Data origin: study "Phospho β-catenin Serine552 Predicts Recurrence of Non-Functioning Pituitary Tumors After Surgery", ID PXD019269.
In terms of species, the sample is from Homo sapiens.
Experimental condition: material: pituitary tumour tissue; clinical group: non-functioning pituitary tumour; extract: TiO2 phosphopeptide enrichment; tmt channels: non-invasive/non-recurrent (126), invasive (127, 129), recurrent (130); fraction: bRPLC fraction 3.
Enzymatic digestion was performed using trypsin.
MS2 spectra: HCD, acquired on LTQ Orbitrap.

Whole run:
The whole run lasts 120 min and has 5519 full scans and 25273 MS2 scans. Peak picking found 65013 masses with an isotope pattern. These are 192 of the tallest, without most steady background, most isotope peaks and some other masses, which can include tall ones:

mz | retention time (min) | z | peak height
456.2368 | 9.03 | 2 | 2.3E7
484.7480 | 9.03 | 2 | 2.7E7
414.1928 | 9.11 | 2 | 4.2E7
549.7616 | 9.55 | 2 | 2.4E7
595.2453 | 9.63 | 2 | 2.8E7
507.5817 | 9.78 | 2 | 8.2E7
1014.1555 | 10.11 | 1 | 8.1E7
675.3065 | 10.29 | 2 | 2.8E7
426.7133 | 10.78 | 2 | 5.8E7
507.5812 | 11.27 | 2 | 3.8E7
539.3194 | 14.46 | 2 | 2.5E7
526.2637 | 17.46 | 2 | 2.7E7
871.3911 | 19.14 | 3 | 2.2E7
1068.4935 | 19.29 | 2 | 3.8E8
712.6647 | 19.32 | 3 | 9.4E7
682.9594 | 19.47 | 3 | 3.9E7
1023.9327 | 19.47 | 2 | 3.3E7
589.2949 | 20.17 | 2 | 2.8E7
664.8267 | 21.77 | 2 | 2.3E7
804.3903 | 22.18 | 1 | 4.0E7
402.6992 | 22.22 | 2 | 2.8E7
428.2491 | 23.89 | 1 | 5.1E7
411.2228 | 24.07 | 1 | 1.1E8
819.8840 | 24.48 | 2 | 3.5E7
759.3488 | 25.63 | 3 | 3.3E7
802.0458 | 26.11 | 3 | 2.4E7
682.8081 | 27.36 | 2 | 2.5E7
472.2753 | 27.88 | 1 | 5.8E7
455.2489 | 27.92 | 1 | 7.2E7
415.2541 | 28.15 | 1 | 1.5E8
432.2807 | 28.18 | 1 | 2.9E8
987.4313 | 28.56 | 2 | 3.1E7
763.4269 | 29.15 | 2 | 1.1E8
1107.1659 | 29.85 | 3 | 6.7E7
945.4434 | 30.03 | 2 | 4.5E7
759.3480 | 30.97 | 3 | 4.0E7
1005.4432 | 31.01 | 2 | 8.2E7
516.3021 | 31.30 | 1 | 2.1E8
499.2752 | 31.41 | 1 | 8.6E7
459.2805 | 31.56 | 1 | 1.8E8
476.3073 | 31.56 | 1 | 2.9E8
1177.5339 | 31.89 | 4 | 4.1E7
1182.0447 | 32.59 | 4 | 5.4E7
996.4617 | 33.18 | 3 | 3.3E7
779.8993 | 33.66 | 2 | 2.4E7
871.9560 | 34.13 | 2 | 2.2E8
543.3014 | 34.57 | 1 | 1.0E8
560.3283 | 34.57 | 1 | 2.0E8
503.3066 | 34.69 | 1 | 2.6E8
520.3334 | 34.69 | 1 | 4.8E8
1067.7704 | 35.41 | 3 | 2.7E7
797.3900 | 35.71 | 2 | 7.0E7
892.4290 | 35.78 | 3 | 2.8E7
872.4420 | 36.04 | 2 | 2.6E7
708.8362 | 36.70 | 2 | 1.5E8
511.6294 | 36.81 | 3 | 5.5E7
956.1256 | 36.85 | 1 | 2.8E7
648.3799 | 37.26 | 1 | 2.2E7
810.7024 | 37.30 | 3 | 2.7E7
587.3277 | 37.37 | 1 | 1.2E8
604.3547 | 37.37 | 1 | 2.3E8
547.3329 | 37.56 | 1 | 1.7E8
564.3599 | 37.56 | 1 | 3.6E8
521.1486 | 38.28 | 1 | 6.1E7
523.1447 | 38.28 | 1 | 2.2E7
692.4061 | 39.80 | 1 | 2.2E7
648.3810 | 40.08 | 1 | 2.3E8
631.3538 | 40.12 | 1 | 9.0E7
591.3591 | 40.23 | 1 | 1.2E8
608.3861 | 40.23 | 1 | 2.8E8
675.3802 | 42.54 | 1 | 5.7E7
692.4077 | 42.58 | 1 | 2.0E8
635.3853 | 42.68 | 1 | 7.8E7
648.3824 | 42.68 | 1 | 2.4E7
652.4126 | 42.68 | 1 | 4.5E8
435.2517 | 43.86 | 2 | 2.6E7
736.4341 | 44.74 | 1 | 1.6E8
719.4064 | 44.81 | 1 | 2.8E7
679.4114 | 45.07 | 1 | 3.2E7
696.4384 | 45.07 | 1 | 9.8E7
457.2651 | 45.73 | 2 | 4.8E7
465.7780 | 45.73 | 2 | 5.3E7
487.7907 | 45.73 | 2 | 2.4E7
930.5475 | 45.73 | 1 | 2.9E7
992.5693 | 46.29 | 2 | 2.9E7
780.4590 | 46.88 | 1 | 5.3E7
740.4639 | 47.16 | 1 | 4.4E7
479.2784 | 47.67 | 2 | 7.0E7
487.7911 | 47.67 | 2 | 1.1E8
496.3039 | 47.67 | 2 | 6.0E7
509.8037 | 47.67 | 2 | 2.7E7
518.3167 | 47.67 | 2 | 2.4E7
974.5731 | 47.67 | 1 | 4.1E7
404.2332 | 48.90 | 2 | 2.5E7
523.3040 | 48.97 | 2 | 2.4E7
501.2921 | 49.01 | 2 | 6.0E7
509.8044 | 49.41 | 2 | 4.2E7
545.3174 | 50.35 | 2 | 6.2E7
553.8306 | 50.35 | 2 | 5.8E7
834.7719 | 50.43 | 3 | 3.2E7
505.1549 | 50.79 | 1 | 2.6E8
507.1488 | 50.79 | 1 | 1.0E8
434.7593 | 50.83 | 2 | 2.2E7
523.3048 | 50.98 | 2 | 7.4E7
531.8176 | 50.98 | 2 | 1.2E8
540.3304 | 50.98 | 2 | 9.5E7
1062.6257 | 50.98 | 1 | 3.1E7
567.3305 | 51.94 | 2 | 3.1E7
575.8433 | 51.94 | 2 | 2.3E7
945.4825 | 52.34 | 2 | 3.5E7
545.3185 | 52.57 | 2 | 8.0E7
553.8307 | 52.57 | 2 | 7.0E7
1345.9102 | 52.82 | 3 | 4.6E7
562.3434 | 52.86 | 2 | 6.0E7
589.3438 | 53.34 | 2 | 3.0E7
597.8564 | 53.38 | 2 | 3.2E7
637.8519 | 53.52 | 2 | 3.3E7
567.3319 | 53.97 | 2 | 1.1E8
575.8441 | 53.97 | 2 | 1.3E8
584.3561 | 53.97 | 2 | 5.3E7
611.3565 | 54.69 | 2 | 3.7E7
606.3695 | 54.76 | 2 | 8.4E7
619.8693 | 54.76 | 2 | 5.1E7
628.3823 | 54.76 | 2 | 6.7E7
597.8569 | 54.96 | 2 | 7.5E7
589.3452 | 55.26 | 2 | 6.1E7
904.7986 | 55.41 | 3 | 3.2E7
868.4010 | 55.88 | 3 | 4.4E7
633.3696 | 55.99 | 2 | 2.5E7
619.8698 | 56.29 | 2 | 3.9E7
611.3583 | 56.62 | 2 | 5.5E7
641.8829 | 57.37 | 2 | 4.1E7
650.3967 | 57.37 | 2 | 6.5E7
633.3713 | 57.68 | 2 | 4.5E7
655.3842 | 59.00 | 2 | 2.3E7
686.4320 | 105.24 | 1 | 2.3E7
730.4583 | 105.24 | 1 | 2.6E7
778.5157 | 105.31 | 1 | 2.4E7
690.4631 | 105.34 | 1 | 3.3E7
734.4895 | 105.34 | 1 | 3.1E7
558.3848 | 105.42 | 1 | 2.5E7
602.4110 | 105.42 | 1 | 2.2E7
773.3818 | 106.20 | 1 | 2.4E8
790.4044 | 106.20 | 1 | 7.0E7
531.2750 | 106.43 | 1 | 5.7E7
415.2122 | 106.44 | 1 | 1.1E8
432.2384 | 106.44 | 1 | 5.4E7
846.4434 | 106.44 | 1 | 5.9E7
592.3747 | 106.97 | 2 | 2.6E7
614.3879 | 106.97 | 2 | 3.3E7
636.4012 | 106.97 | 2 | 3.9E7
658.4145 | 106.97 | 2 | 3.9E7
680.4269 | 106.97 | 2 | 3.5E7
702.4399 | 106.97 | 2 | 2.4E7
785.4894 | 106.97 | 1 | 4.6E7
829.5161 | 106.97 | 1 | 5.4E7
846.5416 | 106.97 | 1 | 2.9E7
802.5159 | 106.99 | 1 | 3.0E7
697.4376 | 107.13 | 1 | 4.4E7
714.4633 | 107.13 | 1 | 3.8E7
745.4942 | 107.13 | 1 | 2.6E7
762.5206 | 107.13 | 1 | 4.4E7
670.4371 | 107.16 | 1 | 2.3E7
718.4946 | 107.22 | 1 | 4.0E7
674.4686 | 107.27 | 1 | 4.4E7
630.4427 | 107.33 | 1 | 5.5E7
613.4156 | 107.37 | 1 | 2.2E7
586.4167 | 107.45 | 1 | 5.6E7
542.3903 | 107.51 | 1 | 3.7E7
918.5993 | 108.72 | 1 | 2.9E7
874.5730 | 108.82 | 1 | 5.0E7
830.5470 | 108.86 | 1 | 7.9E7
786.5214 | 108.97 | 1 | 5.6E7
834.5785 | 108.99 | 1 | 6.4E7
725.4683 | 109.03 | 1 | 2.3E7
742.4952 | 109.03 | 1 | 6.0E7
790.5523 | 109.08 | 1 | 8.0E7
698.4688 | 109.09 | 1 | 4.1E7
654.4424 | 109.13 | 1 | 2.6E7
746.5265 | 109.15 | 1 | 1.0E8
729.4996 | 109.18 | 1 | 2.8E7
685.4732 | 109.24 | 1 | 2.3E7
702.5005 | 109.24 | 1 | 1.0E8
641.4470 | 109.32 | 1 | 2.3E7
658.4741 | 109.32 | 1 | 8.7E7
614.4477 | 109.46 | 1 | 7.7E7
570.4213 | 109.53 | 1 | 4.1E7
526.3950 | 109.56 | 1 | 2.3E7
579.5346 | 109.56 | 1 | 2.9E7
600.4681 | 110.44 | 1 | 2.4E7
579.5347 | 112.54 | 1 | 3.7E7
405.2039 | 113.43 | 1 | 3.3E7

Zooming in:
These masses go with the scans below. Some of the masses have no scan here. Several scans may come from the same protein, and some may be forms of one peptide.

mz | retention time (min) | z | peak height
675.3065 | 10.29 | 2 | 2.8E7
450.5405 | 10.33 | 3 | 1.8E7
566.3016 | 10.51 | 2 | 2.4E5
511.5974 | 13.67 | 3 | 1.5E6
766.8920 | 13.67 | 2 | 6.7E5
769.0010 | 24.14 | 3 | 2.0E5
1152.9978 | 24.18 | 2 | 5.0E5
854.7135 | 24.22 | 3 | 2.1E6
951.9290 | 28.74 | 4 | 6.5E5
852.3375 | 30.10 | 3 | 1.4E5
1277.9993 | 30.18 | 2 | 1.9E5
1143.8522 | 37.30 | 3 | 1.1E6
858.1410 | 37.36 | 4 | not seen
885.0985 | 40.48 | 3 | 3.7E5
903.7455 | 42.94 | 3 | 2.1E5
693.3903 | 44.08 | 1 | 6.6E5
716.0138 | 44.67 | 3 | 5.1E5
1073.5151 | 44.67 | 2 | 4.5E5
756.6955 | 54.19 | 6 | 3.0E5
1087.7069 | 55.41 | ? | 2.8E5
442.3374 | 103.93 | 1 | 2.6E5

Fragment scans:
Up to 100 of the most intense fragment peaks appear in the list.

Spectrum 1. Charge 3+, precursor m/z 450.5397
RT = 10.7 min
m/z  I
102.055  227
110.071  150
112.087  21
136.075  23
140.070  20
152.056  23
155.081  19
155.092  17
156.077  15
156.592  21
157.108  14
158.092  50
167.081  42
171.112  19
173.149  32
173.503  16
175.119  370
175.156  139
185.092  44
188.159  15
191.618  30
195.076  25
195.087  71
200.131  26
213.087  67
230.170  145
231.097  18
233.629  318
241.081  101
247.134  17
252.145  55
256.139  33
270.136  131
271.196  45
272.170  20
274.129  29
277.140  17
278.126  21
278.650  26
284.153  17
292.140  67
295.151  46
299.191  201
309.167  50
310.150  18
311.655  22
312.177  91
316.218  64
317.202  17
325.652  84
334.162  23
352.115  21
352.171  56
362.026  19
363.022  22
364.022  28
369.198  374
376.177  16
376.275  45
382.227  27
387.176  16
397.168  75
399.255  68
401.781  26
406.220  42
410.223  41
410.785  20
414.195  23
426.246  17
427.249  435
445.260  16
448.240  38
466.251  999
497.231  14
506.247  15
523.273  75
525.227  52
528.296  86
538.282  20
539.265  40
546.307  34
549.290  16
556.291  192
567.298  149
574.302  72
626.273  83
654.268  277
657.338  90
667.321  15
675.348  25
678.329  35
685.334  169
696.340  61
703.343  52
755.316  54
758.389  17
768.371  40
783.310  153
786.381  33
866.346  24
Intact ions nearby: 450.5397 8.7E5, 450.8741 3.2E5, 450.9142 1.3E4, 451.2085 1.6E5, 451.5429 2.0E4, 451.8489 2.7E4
Peak annotations:
m/z 175.119: y1 +R
m/z 312.177: y2 +H
m/z 156.592: y2 2+
m/z 369.198: y3 +G
m/z 466.251: y4 +P
m/z 233.629: y4 2+
m/z 567.298: y5 +T
m/z 284.153: y5 2+
m/z 696.340: y6 +E
m/z 397.168: b1 +(tmt)-S(ph)
m/z 525.227: b2 +Q
m/z 654.268: b3 +E
m/z 783.310: b4 +E
m/z 157.108: y1-H2O
m/z 158.092: y1-NH3
m/z 295.151: y2-NH3
m/z 352.171: y3-NH3
m/z 448.240: y4-H2O
m/z 549.290: y5-H2O
m/z 678.329: y6-H2O
m/z 427.249: b2-H3PO4
m/z 556.291: b3-H3PO4
m/z 685.334: b4-H3PO4
m/z 786.381: b5-H3PO4
m/z 866.346: b5-H2O
m/z 539.265: b8-H3PO4 2+
m/z 497.231: a2
m/z 626.273: a3
m/z 755.316: a4
m/z 155.081: PG internal
m/z 195.087: GH internal
m/z 213.087: ET-H2O internal
m/z 231.097: ET internal
m/z 292.140: PGH internal
m/z 102.055: imm E
m/z 110.071: imm H
m/z 112.087: imm R-NH3
m/z 230.170: intact tag
ID: (tmt)-S(ph)QEETPGHR, 99%
From: Neurosecretory protein VGF (VGF, O15240)

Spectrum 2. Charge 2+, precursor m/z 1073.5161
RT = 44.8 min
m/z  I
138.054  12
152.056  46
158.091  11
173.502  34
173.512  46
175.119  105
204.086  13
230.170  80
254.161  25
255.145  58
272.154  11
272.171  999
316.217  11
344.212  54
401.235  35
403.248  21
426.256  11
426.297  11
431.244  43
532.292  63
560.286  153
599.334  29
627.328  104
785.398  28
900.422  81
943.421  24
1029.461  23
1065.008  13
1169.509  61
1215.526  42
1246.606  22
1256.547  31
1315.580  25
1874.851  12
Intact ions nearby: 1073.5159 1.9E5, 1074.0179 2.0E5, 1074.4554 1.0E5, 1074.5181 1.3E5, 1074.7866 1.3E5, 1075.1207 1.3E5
Peak annotations:
m/z 175.119: y1 +R
m/z 272.171: y2 +P
m/z 1246.606: y11
m/z 344.212: b1 +(tmt)-N
m/z 431.244: b2 +S
m/z 560.286: b3 +E
m/z 785.398: b5 +PQ
m/z 900.422: b6 +D
m/z 1029.461: b7 +E
m/z 1215.526: b9 +GE
m/z 1874.851: b15
m/z 158.091: y1-NH3
m/z 254.161: y2-H2O
m/z 255.145: y2-NH3
m/z 316.217: a1
m/z 403.248: a2
m/z 532.292: a3
m/z 1065.008: precursor-NH3 2+
m/z 230.170: intact tag
ID: (tmt)-NSEPQDEGELFQGVDPR, 99%
From: Neurosecretory protein VGF (VGF, O15240)

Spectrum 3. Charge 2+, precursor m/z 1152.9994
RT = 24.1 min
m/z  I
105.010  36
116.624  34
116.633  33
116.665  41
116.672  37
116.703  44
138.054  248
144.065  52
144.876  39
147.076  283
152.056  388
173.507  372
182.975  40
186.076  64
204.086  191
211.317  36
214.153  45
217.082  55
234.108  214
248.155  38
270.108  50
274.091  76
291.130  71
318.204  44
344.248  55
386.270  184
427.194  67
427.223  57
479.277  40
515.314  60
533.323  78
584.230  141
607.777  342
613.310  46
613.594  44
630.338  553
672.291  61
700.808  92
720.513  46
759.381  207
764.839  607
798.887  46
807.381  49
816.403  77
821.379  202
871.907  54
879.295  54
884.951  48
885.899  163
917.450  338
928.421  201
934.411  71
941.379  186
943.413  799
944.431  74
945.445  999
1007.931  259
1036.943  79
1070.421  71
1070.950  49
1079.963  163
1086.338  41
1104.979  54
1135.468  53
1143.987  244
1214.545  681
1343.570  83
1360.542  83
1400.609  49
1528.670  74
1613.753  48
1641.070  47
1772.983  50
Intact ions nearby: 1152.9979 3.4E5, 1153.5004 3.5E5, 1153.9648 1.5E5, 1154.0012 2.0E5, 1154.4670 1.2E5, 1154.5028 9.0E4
Peak annotations:
m/z 147.076: y1 +Q
m/z 234.108: y2 +S
m/z 291.130: y3 +G
m/z 1360.542: y13
m/z 386.270: b1 +(tmt)-R
m/z 515.314: b2 +E
m/z 630.338: b3 +D
m/z 759.381: b4 +E
m/z 816.403: b5 +G
m/z 945.445: b6 +E
m/z 1214.545: b9 +PGD
m/z 607.777: b9 2+
m/z 672.291: b10 2+ +E
m/z 1400.609: b11 +G
m/z 700.808: b11 2+
m/z 1528.670: b12 +Q
m/z 764.839: b12 2+
m/z 821.379: b13 2+ +L
m/z 885.899: b14 2+ +E
m/z 943.413: b15 2+ +D
m/z 1007.931: b16 2+ +E
m/z 1079.963: b18 2+ +GS
m/z 217.082: y2-NH3
m/z 613.310: b3-NH3
m/z 928.421: b6-NH3
m/z 934.411: b15-H2O 2+
m/z 1070.950: b18-H2O 2+
m/z 917.450: a6
m/z 1143.987: precursor-H2O 2+
m/z 270.108: PGD internal
m/z 584.230: PGDEGQ internal
ID: (tmt)-REDEGEPGDEGQLEDEGSQ, 99%
From: Transcription elongation factor A protein-like 3 (TCEAL3, Q969E4)

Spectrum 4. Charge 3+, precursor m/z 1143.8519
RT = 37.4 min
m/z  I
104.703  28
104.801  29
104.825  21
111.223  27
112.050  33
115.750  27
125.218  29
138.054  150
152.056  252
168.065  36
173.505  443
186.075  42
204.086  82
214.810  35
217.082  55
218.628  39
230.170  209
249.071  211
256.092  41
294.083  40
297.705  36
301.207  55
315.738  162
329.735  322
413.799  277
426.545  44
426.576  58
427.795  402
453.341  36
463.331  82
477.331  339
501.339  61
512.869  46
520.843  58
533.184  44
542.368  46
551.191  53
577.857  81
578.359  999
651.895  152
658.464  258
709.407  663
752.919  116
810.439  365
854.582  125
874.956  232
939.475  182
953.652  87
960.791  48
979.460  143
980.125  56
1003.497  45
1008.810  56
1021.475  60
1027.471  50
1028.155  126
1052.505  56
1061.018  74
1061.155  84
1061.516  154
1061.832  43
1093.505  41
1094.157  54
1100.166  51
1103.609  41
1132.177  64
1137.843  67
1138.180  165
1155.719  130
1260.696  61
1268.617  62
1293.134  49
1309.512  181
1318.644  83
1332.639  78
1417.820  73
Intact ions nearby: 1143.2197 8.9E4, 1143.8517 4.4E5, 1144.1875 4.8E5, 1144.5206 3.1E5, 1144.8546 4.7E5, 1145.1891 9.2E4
Peak annotations:
m/z 249.071: y2 +DD
m/z 551.191: y6
m/z 1309.512: y12
m/z 301.207: b1 +(tmt)-A
m/z 658.464: b2 +K(tmt)
m/z 329.735: b2 2+
m/z 854.582: b4 +PV
m/z 427.795: b4 2+
m/z 953.652: b5 +V
m/z 477.331: b5 2+
m/z 520.843: b6 2+ +S
m/z 1155.719: b7 +D
m/z 578.359: b7 2+
m/z 651.895: b8 2+ +F
m/z 1417.820: b9 +D
m/z 709.407: b9 2+
m/z 752.919: b10 2+ +S
m/z 810.439: b11 2+ +D
m/z 874.956: b12 2+ +E
m/z 939.475: b13 2+ +E
m/z 1003.497: b14 2+ +Q
m/z 1061.018: b15 2+ +D
m/z 533.184: y6-H2O
m/z 1052.505: b15-NH3 2+
m/z 1137.843: precursor-H2O 3+
m/z 1138.180: precursor-NH3 3+
m/z 217.082: SE internal
m/z 230.170: intact tag
m/z 1061.516: b15 2+ 13C
ID: (tmt)-AK(tmt)PVVSDFDSDEEQDEREQSEGSGTDD, 99%
From: SWI/SNF-related matrix-associated actin-dependent regulator of chromatin subfamily A member 2 (SMARCA2, P51531)

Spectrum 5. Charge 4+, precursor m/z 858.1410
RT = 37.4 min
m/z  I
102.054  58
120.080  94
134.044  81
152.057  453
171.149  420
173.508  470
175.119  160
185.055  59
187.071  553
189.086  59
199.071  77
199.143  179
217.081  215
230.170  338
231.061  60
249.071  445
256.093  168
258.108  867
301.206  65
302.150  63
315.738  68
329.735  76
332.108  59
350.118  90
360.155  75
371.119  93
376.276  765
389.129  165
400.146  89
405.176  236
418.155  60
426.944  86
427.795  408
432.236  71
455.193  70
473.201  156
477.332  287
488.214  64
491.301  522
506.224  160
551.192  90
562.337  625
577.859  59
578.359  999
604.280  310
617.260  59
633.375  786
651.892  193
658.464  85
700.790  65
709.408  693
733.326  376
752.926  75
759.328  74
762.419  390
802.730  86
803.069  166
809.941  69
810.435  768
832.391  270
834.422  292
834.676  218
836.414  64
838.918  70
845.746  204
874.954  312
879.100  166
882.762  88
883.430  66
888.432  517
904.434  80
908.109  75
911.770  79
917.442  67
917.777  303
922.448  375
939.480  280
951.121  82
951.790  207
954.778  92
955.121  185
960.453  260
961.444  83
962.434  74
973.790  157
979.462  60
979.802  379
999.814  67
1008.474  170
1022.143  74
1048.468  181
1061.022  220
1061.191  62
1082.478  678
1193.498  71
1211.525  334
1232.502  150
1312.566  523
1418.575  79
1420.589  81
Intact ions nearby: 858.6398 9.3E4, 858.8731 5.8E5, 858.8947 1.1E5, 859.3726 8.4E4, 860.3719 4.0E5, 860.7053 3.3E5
The same neutral mass as scan 4, in a different charge state and at about the same time. The peaks in common include scan 4's b9 2+, b10 2+, b11 2+, b12 2+, b13 2+, b15 2+, y2 and y6.
Peak annotations:
m/z 134.044: y1 +D
m/z 249.071: y2 +D
m/z 350.118: y3 +T
m/z 551.192: y6 +GSG
m/z 301.206: b1 +(tmt)-A
m/z 658.464: b2 +K(tmt)
m/z 329.735: b2 2+
m/z 427.795: b4 2+ +PV
m/z 477.332: b5 2+ +V
m/z 578.359: b7 2+ +SD
m/z 651.892: b8 2+ +F
m/z 709.408: b9 2+ +D
m/z 752.926: b10 2+ +S
m/z 810.435: b11 2+ +D
m/z 874.954: b12 2+ +E
m/z 939.480: b13 2+ +E
m/z 1061.022: b15 2+ +QD
m/z 802.730: b17 3+ +ER
m/z 845.746: b18 3+ +E
m/z 888.432: b19 3+ +Q
m/z 917.442: b20 3+ +S
m/z 960.453: b21 3+ +E
m/z 979.462: b22 3+ +G
m/z 1008.474: b23 3+ +S
m/z 231.061: y2-H2O
m/z 332.108: y3-H2O
m/z 389.129: y4-H2O
m/z 102.054: imm E
m/z 120.080: imm F
m/z 230.170: intact tag
m/z 803.069: b17 3+ 13C
ID: (tmt)-AK(tmt)PVVSDFDSDEEQDEREQSEGSGTDD, 99%
From: SWI/SNF-related matrix-associated actin-dependent regulator of chromatin subfamily A member 2 (SMARCA2, P51531)

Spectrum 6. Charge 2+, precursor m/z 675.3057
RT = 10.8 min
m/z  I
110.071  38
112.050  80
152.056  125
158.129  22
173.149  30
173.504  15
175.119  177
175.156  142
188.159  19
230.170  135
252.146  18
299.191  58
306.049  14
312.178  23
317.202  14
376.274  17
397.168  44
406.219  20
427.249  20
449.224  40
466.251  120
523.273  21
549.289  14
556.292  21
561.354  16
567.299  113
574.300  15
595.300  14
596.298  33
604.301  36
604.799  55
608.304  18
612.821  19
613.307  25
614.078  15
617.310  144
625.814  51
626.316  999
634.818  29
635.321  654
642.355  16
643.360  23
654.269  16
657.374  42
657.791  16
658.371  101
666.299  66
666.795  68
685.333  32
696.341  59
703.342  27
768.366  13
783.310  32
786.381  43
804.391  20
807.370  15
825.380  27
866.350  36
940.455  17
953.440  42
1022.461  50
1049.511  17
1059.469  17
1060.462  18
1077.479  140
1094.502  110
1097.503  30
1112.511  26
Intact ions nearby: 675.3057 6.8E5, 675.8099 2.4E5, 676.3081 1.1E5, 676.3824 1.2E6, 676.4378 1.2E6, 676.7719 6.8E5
Same neutral mass as scan 1, in a different charge state and at about the same time. Shared peaks include that scan's b1, b3, b4, y1, y2, y4, y5 and y6.
Peak annotations:
m/z 175.119: y1 +R
m/z 312.178: y2 +H
m/z 466.251: y4 +PG
m/z 567.299: y5 +T
m/z 696.341: y6 +E
m/z 825.380: y7 +E
m/z 953.440: y8 +Q
m/z 397.168: b1 +(tmt)-S(ph)
m/z 654.269: b3 +QE
m/z 783.310: b4 +E
m/z 449.224: y4-NH3
m/z 549.289: y5-H2O
m/z 807.370: y7-H2O
m/z 427.249: b2-H3PO4
m/z 556.292: b3-H3PO4
m/z 685.333: b4-H3PO4
m/z 786.381: b5-H3PO4
m/z 866.350: b5-H2O
m/z 940.455: b7-H3PO4
m/z 626.316: precursor-H3PO4 2+
m/z 666.299: precursor-H2O 2+
m/z 666.795: precursor-NH3 2+
m/z 110.071: imm H
m/z 230.170: intact tag
ID: (tmt)-S(ph)QEETPGHR, 99%
From: Neurosecretory protein VGF (VGF, O15240)

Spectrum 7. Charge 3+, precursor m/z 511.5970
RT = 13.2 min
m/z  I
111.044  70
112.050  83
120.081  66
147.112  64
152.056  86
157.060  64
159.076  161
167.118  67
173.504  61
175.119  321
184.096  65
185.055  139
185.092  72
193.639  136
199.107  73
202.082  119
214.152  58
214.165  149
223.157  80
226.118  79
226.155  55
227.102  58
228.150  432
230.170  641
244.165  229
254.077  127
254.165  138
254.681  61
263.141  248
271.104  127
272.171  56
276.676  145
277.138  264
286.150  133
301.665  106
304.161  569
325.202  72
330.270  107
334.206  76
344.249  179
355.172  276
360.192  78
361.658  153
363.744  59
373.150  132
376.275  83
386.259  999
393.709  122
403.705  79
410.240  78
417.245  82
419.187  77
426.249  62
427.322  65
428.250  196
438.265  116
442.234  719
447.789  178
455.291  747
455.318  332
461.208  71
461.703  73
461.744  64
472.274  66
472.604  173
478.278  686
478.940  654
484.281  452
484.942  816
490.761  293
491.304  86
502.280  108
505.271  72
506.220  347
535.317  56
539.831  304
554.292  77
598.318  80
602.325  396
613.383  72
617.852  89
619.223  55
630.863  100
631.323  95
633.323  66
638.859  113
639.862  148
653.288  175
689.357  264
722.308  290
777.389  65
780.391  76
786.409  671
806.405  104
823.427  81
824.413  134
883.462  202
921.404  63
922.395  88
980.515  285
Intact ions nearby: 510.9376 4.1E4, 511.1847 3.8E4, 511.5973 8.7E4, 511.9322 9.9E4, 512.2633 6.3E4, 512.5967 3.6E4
Peak annotations:
m/z 175.119: y1 +R
m/z 505.271: y4 +TTQ
m/z 602.325: y5 +P
m/z 301.665: y5 2+
m/z 689.357: y6 +S
m/z 786.409: y7 +P
m/z 393.709: y7 2+
m/z 883.462: y8 +P
m/z 442.234: y8 2+
m/z 980.515: y9 +P
m/z 490.761: y9 2+
m/z 193.639: b1 2+ +(tmt)-R
m/z 277.138: b2 2+ +S(ph)
m/z 286.150: y2-NH3
m/z 455.291: b2-H3PO4
m/z 228.150: b2-H3PO4 2+
m/z 276.676: b3-H3PO4 2+
m/z 325.202: b4-H3PO4 2+
m/z 417.245: b6-H3PO4 2+
m/z 478.940: precursor-H3PO4 3+
m/z 230.170: intact tag
ID: (tmt)-RS(ph)PPPSPTTQR, 99%
From: Dynamin-3 (DNM3, Q9UQ16)

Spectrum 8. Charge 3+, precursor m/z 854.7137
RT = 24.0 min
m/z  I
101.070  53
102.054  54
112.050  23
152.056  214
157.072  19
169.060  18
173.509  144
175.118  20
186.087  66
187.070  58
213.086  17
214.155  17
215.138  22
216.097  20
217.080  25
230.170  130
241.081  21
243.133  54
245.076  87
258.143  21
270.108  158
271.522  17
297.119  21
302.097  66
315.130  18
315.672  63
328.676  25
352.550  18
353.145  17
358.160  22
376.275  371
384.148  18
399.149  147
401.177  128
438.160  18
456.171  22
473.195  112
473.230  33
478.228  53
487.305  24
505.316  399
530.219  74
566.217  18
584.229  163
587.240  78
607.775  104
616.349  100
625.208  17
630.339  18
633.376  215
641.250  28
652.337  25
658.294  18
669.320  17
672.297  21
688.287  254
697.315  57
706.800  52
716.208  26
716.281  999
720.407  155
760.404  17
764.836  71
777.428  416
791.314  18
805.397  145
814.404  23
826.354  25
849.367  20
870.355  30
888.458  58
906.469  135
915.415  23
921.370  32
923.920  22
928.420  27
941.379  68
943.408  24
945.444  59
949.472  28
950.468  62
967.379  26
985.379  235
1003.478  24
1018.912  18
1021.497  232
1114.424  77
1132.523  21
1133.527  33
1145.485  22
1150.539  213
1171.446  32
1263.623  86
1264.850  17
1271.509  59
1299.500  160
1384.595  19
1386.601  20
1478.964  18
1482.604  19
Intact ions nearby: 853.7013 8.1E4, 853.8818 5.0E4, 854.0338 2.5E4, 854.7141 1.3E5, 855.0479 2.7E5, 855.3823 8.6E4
Peak annotations:
m/z 376.275: y1 +K(tmt)
m/z 505.316: y2 +E
m/z 633.376: y3 +Q
m/z 720.407: y4 +S
m/z 777.428: y5 +G
m/z 906.469: y6 +E
m/z 1021.497: y7 +D
m/z 1150.539: y8 +E
m/z 1263.623: y9 +L
m/z 923.920: y15 2+
m/z 401.177: b3 +RED
m/z 530.219: b4 +E
m/z 587.240: b5 +G
m/z 716.281: b6 +E
m/z 870.355: b8 +PG
m/z 985.379: b9 +D
m/z 1114.424: b10 +E
m/z 1171.446: b11 +G
m/z 1299.500: b12 +Q
m/z 706.800: b13 2+ +L
m/z 487.305: y2-H2O
m/z 616.349: y3-NH3
m/z 760.404: y5-NH3
m/z 888.458: y6-H2O
m/z 1003.478: y7-H2O
m/z 1132.523: y8-H2O
m/z 915.415: y15-NH3 2+
m/z 384.148: b3-NH3
m/z 967.379: b9-H2O
m/z 641.250: b12-H2O 2+
m/z 688.287: a6
m/z 1271.509: a12
m/z 169.060: EG-H2O internal
m/z 186.087: GQ internal
m/z 187.070: EG internal
m/z 215.138: LE-CO internal
m/z 216.097: SQ internal
m/z 217.080: ED-CO internal
m/z 243.133: LE internal
m/z 245.076: ED internal
m/z 270.108: PGD internal
m/z 297.119: EGQ-H2O internal
m/z 302.097: DEG internal
m/z 315.130: EGQ internal
m/z 358.160: LED internal
m/z 399.149: EPGD internal
m/z 456.171: PGDEG internal
m/z 584.229: PGDEGQ internal
m/z 101.070: imm Q
m/z 102.054: imm E
m/z 230.170: intact tag
ID: REDEGEPGDEGQLEDEGSQEK(tmt), 99%
From: Transcription elongation factor A protein-like 3 (TCEAL3, Q969E4)

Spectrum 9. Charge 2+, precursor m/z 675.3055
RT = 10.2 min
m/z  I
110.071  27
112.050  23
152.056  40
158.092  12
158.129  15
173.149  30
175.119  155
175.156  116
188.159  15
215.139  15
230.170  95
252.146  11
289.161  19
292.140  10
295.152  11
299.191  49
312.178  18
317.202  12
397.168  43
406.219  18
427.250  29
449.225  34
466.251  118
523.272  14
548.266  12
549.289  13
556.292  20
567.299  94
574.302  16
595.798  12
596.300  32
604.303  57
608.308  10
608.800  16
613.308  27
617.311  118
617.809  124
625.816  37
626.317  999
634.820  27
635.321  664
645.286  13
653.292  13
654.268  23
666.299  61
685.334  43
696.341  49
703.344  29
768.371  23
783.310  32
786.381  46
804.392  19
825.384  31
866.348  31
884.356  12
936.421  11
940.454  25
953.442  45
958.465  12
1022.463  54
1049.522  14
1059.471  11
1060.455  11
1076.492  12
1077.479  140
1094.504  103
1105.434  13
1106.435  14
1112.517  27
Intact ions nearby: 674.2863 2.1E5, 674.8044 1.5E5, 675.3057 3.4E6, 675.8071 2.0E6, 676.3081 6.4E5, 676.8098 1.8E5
Same precursor as scan 6. The peaks in common include that scan's b4, y1, y2, y4, y5, y6, y7 and y8.
Peak annotations:
m/z 175.119: y1 +R
m/z 312.178: y2 +H
m/z 466.251: y4 +PG
m/z 567.299: y5 +T
m/z 696.341: y6 +E
m/z 825.384: y7 +E
m/z 953.442: y8 +Q
m/z 397.168: b1 +(tmt)-S(ph)
m/z 654.268: b3 +QE
m/z 783.310: b4 +E
m/z 884.356: b5 +T
m/z 158.092: y1-NH3
m/z 295.152: y2-NH3
m/z 449.225: y4-NH3
m/z 549.289: y5-H2O
m/z 936.421: y8-NH3
m/z 427.250: b2-H3PO4
m/z 556.292: b3-H3PO4
m/z 685.334: b4-H3PO4
m/z 786.381: b5-H3PO4
m/z 866.348: b5-H2O
m/z 940.454: b7-H3PO4
m/z 626.317: precursor-H3PO4 2+
m/z 666.299: precursor-H2O 2+
m/z 292.140: PGH internal
m/z 110.071: imm H
m/z 230.170: intact tag
ID: (tmt)-S(ph)QEETPGHR, 99%
From: Neurosecretory protein VGF (VGF, O15240)

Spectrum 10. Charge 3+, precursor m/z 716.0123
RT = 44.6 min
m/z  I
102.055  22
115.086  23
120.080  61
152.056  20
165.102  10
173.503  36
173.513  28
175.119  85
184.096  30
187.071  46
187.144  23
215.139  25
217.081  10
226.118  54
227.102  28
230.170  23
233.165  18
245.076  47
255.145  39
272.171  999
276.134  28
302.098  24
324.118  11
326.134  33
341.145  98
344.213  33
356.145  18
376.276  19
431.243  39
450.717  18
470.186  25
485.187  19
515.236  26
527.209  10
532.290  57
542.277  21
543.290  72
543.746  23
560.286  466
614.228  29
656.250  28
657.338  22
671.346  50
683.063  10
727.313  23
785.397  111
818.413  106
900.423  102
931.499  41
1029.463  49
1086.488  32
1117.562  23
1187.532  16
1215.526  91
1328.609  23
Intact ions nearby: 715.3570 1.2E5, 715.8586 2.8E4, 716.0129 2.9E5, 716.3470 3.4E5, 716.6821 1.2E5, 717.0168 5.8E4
Same neutral mass as scan 2, in a different charge state and at about the same time. The peaks in common include that scan's b2, b3, b5, b6, b7, b9, y1 and y2.
Peak annotations:
m/z 175.119: y1 +R
m/z 272.171: y2 +P
m/z 543.290: y5 +GVD
m/z 671.346: y6 +Q
m/z 818.413: y7 +F
m/z 931.499: y8 +L
m/z 1117.562: y10 +GE
m/z 344.213: b1 +(tmt)-N
m/z 431.243: b2 +S
m/z 560.286: b3 +E
m/z 657.338: b4 +P
m/z 785.397: b5 +Q
m/z 900.423: b6 +D
m/z 1029.463: b7 +E
m/z 1086.488: b8 +G
m/z 1215.526: b9 +E
m/z 1328.609: b10 +L
m/z 255.145: y2-NH3
m/z 542.277: b3-H2O
m/z 532.290: a3
m/z 1187.532: a9
m/z 187.071: EG internal
m/z 217.081: SE internal
m/z 226.118: PQ internal
m/z 227.102: EP internal
m/z 245.076: DE internal
m/z 276.134: FQ internal
m/z 302.098: DEG internal
m/z 341.145: PQD internal
m/z 470.186: EPQD internal
m/z 527.209: PQDEG internal
m/z 656.250: PQDEGE internal
m/z 102.055: imm E
m/z 120.080: imm F
m/z 230.170: intact tag
ID: (tmt)-NSEPQDEGELFQGVDPR, 99%
From: Neurosecretory protein VGF (VGF, O15240)

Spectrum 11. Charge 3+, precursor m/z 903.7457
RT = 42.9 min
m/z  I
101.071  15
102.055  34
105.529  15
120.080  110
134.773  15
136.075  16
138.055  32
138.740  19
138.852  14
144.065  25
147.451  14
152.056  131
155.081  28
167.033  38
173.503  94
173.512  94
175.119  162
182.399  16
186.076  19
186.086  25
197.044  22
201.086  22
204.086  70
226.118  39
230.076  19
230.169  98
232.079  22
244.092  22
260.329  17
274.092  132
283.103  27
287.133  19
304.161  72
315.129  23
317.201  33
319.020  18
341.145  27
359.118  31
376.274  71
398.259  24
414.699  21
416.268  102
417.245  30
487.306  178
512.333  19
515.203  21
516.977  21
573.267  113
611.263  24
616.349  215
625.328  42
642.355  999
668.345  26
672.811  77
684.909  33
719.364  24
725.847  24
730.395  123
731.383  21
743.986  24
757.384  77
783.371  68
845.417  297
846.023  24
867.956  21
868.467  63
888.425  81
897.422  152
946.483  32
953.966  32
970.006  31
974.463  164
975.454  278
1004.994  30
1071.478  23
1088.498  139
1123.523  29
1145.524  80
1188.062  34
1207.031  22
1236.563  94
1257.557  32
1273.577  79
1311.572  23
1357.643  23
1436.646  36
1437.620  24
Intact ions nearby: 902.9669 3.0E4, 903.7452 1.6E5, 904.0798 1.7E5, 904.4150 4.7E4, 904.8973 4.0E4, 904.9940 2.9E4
Peak annotations:
m/z 175.119: y1 +R
m/z 304.161: y2 +E
m/z 417.245: y3 +L
m/z 642.355: y5 +PQ
m/z 757.384: y6 +D
m/z 888.425: y7 +M
m/z 975.454: y8 +S
m/z 1236.563: y10 +NF
m/z 1436.646: y12 +AE
m/z 317.201: b1 +(tmt)-S
m/z 416.268: b2 +V
m/z 487.306: b3 +A
m/z 616.349: b4 +E
m/z 730.395: b5 +N
m/z 845.417: b6 +D
m/z 974.463: b7 +E
m/z 1088.498: b8 +N
m/z 1145.524: b9 +G
m/z 1273.577: b10 +Q
m/z 287.133: y2-NH3
m/z 625.328: y5-NH3
m/z 398.259: b2-H2O
m/z 1071.478: b8-NH3
m/z 186.086: GQ internal
m/z 201.086: AE internal
m/z 226.118: PQ internal
m/z 230.076: ND internal
m/z 244.092: EN internal
m/z 315.129: AEN internal
m/z 341.145: DPQ internal
m/z 359.118: END internal
m/z 101.071: imm Q
m/z 102.055: imm E
m/z 120.080: imm F
m/z 230.169: intact tag
ID: (tmt)-SVAENDENGQAENFSMDPQLER, 99%
From: Dynamin-3 (DNM3, Q9UQ16)

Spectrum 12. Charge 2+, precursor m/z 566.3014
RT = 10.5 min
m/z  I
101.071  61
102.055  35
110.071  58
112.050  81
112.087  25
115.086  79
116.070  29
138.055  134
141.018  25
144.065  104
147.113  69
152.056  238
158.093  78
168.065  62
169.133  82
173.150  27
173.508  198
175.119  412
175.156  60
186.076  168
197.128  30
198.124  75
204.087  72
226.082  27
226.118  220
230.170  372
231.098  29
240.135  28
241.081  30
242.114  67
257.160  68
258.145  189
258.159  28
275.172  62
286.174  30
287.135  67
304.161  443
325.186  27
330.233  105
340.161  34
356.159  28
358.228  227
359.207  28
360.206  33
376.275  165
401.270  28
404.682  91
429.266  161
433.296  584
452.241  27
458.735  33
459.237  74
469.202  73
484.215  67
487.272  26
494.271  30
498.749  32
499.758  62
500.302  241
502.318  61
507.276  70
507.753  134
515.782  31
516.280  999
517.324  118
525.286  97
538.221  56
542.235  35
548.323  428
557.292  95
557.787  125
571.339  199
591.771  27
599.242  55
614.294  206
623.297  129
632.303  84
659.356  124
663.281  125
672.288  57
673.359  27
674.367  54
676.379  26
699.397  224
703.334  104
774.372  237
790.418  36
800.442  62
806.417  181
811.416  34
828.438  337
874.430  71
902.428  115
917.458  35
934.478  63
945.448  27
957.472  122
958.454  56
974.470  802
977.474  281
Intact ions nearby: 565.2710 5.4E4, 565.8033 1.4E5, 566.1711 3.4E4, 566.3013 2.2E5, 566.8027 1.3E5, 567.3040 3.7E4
Peak annotations:
m/z 175.119: y1 +R
m/z 304.161: y2 +E
m/z 632.303: y5 +AQE
m/z 703.334: y6 +A
m/z 774.372: y7 +A
m/z 358.228: b1 +(tmt)-Q
m/z 429.266: b2 +A
m/z 500.302: b3 +A
m/z 571.339: b4 +A
m/z 699.397: b5 +Q
m/z 828.438: b6 +E
m/z 158.093: y1-NH3
m/z 287.135: y2-NH3
m/z 614.294: y5-H2O
m/z 811.416: b6-NH3
m/z 330.233: a1
m/z 401.270: a2
m/z 800.442: a6
m/z 557.292: precursor-H2O 2+
m/z 557.787: precursor-NH3 2+
m/z 101.071: imm Q
m/z 102.055: imm E
m/z 112.087: imm R-NH3
m/z 230.170: intact tag
ID: (tmt)-QAAAQEER, 99%
From: Neurosecretory protein VGF (VGF, O15240)

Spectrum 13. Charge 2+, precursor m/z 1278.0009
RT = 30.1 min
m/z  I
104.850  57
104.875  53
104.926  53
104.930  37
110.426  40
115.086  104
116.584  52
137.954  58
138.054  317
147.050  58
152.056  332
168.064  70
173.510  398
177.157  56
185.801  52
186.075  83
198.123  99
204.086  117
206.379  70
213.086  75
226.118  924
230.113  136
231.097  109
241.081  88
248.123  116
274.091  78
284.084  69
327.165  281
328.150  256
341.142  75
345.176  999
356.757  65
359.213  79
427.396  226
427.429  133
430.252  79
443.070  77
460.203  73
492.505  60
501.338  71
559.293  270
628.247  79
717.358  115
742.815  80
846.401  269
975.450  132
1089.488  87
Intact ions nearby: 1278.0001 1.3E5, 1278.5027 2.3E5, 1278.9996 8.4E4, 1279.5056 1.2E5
Peak annotations:
m/z 248.123: y2 +QT
m/z 345.176: y3 +P
m/z 460.203: y4 +D
m/z 359.213: b1 +(tmt)-E
m/z 430.252: b2 +A
m/z 559.293: b3 +E
m/z 717.358: b5 +GT
m/z 846.401: b6 +E
m/z 975.450: b7 +E
m/z 1089.488: b9 +GG
m/z 230.113: y2-H2O
m/z 231.097: y2-NH3
m/z 327.165: y3-H2O
m/z 328.150: y3-NH3
m/z 198.123: PQ-CO internal
m/z 213.086: DP internal
m/z 226.118: PQ internal
m/z 341.142: DPQ internal
ID: (tmt)-EAEGTEEGGEEEDDEEMDPQT, 99%
From: Neurosecretory protein VGF (VGF, O15240)

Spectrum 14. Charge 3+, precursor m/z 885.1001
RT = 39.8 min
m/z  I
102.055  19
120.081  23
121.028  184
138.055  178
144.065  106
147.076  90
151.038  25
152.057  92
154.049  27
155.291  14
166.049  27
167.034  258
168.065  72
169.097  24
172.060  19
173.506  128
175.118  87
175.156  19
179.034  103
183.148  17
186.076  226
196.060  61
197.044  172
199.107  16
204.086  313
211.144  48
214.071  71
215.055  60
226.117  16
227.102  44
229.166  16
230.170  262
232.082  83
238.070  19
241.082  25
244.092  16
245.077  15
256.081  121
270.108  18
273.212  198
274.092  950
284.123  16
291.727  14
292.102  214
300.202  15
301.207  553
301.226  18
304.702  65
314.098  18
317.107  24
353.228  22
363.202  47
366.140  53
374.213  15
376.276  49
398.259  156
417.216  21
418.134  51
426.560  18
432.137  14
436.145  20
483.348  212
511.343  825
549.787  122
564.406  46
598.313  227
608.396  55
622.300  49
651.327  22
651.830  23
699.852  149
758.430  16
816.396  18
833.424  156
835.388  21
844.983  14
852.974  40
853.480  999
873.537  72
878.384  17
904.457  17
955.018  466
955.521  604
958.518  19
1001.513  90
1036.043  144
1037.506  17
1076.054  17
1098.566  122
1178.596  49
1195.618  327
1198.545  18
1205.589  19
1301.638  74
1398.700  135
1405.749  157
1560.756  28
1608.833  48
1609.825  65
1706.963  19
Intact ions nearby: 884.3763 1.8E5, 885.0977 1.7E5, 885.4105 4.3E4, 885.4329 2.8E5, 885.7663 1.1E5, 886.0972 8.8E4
Peak annotations:
m/z 175.118: y1 +R
m/z 374.213: y3 +QA
m/z 833.424: y7
m/z 417.216: y7 2+
m/z 904.457: y8 +A
m/z 1001.513: y9 +P
m/z 1098.566: y10 +P
m/z 549.787: y10 2+
m/z 1195.618: y11 +P
m/z 598.313: y11 2+
m/z 1405.749: y13 +PL
m/z 301.207: b1 +(tmt)-A
m/z 398.259: b2 +P
m/z 511.343: b3 +L
m/z 608.396: b4 +P
m/z 873.537: b7 +PPA
m/z 816.396: y7-NH3
m/z 1178.596: y11-NH3
m/z 273.212: a1
m/z 483.348: a3
m/z 138.055: HexNAc fragment
m/z 144.065: HexNAc fragment
m/z 168.065: HexNAc-2H2O
m/z 186.076: HexNAc-H2O
m/z 204.086: HexNAc
m/z 274.092: NeuAc-H2O
m/z 292.102: NeuAc
m/z 366.140: HexHexNAc
m/z 853.480: Y0 2+
m/z 955.018: Y1 2+
m/z 169.097: PA internal
m/z 183.148: PL-CO internal
m/z 211.144: PL internal
m/z 363.202: PPPA internal
m/z 120.081: imm F
m/z 230.170: intact tag
m/z 955.521: Y1 2+ 13C
ID: (tmt)-APLPPPAPS(O-HexNAc1Hex1NeuAc2)QFQAR, 90%
From: Neurosecretory protein VGF (VGF, O15240)

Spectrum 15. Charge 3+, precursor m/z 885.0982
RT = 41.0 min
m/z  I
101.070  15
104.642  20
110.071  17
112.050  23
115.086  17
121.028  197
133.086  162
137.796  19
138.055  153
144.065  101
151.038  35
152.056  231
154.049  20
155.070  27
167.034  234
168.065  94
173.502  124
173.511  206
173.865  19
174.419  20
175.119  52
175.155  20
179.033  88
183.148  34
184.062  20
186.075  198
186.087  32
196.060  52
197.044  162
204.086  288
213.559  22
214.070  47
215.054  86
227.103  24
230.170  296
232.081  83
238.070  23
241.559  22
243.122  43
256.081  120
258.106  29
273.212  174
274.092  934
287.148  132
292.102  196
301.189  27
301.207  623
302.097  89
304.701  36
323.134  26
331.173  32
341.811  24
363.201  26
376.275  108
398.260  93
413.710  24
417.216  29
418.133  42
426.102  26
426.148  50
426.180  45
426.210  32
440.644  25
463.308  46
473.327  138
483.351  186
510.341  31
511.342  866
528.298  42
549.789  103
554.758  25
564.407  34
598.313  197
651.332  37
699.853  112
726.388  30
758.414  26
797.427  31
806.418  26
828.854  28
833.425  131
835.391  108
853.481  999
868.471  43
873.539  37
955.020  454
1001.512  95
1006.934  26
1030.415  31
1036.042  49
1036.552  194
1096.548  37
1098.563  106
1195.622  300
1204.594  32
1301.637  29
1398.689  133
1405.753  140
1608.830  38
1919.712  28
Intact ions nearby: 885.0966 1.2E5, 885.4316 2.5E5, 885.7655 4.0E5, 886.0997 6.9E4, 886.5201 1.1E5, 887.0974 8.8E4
Peak annotations:
m/z 175.119: y1 +R
m/z 833.425: y7
m/z 417.216: y7 2+
m/z 1001.512: y9 +PA
m/z 1098.563: y10 +P
m/z 549.789: y10 2+
m/z 1195.622: y11 +P
m/z 598.313: y11 2+
m/z 1405.753: y13 +PL
m/z 301.207: b1 +(tmt)-A
m/z 398.260: b2 +P
m/z 511.342: b3 +L
m/z 873.539: b7
m/z 273.212: a1
m/z 483.351: a3
m/z 138.055: HexNAc fragment
m/z 144.065: HexNAc fragment
m/z 168.065: HexNAc-2H2O
m/z 186.075: HexNAc-H2O
m/z 204.086: HexNAc
m/z 274.092: NeuAc-H2O
m/z 292.102: NeuAc
m/z 853.481: Y0 2+
m/z 955.020: Y1 2+
m/z 363.201: PPPA internal
m/z 101.070: imm Q
m/z 230.170: intact tag
ID: (tmt)-APLPPPAPS(O-HexNAc1Hex1NeuAc2)QFQAR, 90%
From: Neurosecretory protein VGF (VGF, O15240)

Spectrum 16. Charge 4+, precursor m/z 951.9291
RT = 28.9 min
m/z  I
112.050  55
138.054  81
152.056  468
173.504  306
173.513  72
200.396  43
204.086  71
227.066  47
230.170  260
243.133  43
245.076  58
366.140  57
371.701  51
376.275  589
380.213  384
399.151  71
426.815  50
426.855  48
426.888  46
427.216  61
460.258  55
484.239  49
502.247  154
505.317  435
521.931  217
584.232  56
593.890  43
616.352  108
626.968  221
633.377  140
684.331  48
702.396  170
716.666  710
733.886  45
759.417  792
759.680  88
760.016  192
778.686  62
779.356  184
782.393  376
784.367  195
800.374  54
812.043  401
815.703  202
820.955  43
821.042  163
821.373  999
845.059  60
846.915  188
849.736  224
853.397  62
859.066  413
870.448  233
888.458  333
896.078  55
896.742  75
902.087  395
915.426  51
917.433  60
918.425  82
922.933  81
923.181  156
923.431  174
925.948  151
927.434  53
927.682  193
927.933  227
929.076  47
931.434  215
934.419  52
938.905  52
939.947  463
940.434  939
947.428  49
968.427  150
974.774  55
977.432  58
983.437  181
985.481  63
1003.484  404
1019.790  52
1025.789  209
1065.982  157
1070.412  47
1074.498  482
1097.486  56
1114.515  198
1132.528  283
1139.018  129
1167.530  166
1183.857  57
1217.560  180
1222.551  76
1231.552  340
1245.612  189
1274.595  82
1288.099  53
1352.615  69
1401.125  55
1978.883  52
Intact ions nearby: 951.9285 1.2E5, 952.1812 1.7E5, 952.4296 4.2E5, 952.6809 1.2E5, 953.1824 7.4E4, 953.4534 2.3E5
Against scan 8, this peptide measures about 1242.57 Da heavier. Recurring here: that scan's y1, y2 and y3.
Peak annotations:
m/z 376.275: y1 +K(tmt)
m/z 505.317: y2 +E
m/z 633.377: y3 +Q
m/z 800.374: y4 +S(ph)
m/z 460.258: b2 +(tmt)-TE
m/z 782.393: b9 2+
m/z 521.931: b9 3+
m/z 846.915: b10 2+ +E
m/z 939.947: b12 2+ +GE
m/z 626.968: b12 3+
m/z 1074.498: b15 2+ +PGD
m/z 716.666: b15 3+
m/z 1139.018: b16 2+ +E
m/z 759.680: b16 3+
m/z 1167.530: b17 2+ +G
m/z 778.686: b17 3+
m/z 1231.552: b18 2+ +Q
m/z 821.373: b18 3+
m/z 1288.099: b19 2+ +L
m/z 859.066: b19 3+
m/z 1352.615: b20 2+ +E
m/z 902.087: b20 3+
m/z 940.434: b21 3+ +D
m/z 983.437: b22 3+ +E
m/z 616.352: y3-NH3
m/z 702.396: y4-H3PO4
m/z 759.417: y5-H3PO4
m/z 380.213: y5-H3PO4 2+
m/z 888.458: y6-H3PO4
m/z 968.427: y6-H2O
m/z 1003.484: y7-H3PO4
m/z 502.247: y7-H3PO4 2+
m/z 1132.528: y8-H3PO4
m/z 1245.612: y9-H3PO4
m/z 931.434: b12-NH3 2+
m/z 1065.982: b15-NH3 2+
m/z 1222.551: b18-H2O 2+
m/z 1401.125: b21-H2O 2+
m/z 927.434: precursor-H3PO4 4+
m/z 947.428: precursor-H2O 4+
m/z 227.066: ED-H2O internal
m/z 243.133: LE internal
m/z 245.076: ED internal
m/z 399.151: EPGD internal
m/z 584.232: PGDEGQ internal
m/z 230.170: intact tag
m/z 760.016: b16 3+ 13C
m/z 927.682: precursor-H3PO4 4+ 13C
m/z 927.933: precursor-H3PO4 4+ 13C2
ID: (tmt)-TEC(cam)EGK(tmt)REDEGEPGDEGQLEDEGS(ph)QEK(tmt), 99%
From: Transcription elongation factor A protein-like 3 (TCEAL3, Q969E4)

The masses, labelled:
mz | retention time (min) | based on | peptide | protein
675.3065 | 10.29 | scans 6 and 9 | (tmt)-S(ph)QEETPGHR | VGF
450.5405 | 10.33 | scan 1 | (tmt)-S(ph)QEETPGHR | VGF
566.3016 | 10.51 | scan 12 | (tmt)-QAAAQEER | VGF
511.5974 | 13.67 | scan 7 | (tmt)-RS(ph)PPPSPTTQR | DNM3
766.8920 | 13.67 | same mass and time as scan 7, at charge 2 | (tmt)-RS(ph)PPPSPTTQR | DNM3
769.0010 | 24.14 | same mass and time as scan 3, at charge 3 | (tmt)-REDEGEPGDEGQLEDEGSQ | TCEAL3
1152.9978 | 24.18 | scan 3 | (tmt)-REDEGEPGDEGQLEDEGSQ | TCEAL3
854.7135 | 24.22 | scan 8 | REDEGEPGDEGQLEDEGSQEK(tmt) | TCEAL3
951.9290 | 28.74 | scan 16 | (tmt)-TEC(cam)EGK(tmt)REDEGEPGDEGQLEDEGS(ph)QEK(tmt) | TCEAL3
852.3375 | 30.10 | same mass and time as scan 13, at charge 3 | (tmt)-EAEGTEEGGEEEDDEEMDPQT | VGF
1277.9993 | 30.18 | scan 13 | (tmt)-EAEGTEEGGEEEDDEEMDPQT | VGF
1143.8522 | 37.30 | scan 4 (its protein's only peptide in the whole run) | (tmt)-AK(tmt)PVVSDFDSDEEQDEREQSEGSGTDD | SMARCA2 (rests on one peptide)
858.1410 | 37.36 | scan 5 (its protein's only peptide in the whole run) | (tmt)-AK(tmt)PVVSDFDSDEEQDEREQSEGSGTDD | SMARCA2 (rests on one peptide)
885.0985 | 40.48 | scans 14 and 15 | (tmt)-APLPPPAPS(O-HexNAc1Hex1NeuAc2)QFQAR | VGF
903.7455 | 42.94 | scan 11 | (tmt)-SVAENDENGQAENFSMDPQLER | DNM3
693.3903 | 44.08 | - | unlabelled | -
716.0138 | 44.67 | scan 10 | (tmt)-NSEPQDEGELFQGVDPR | VGF
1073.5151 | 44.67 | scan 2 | (tmt)-NSEPQDEGELFQGVDPR | VGF
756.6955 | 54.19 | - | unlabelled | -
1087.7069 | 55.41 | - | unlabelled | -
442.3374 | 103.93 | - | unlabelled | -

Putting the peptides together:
- Scans 1, 2, 6, 9, 10, 12, 13, 14 and 15: 5 peptides of Neurosecretory protein VGF (VGF, O15240). These scans cover residues 64-80, 221-234, 316-323, 420-428 and 431-451 of its 615 residues.
- Scans 3, 8 and 16: 3 peptides of Transcription elongation factor A protein-like 3 (TCEAL3, Q969E4). These scans cover residues 42-68 of its 200 residues.
- Scans 7 and 11: 2 peptides of Dynamin-3 (DNM3, Q9UQ16). These scans cover residues 636-657 and 768-778 of its 869 residues.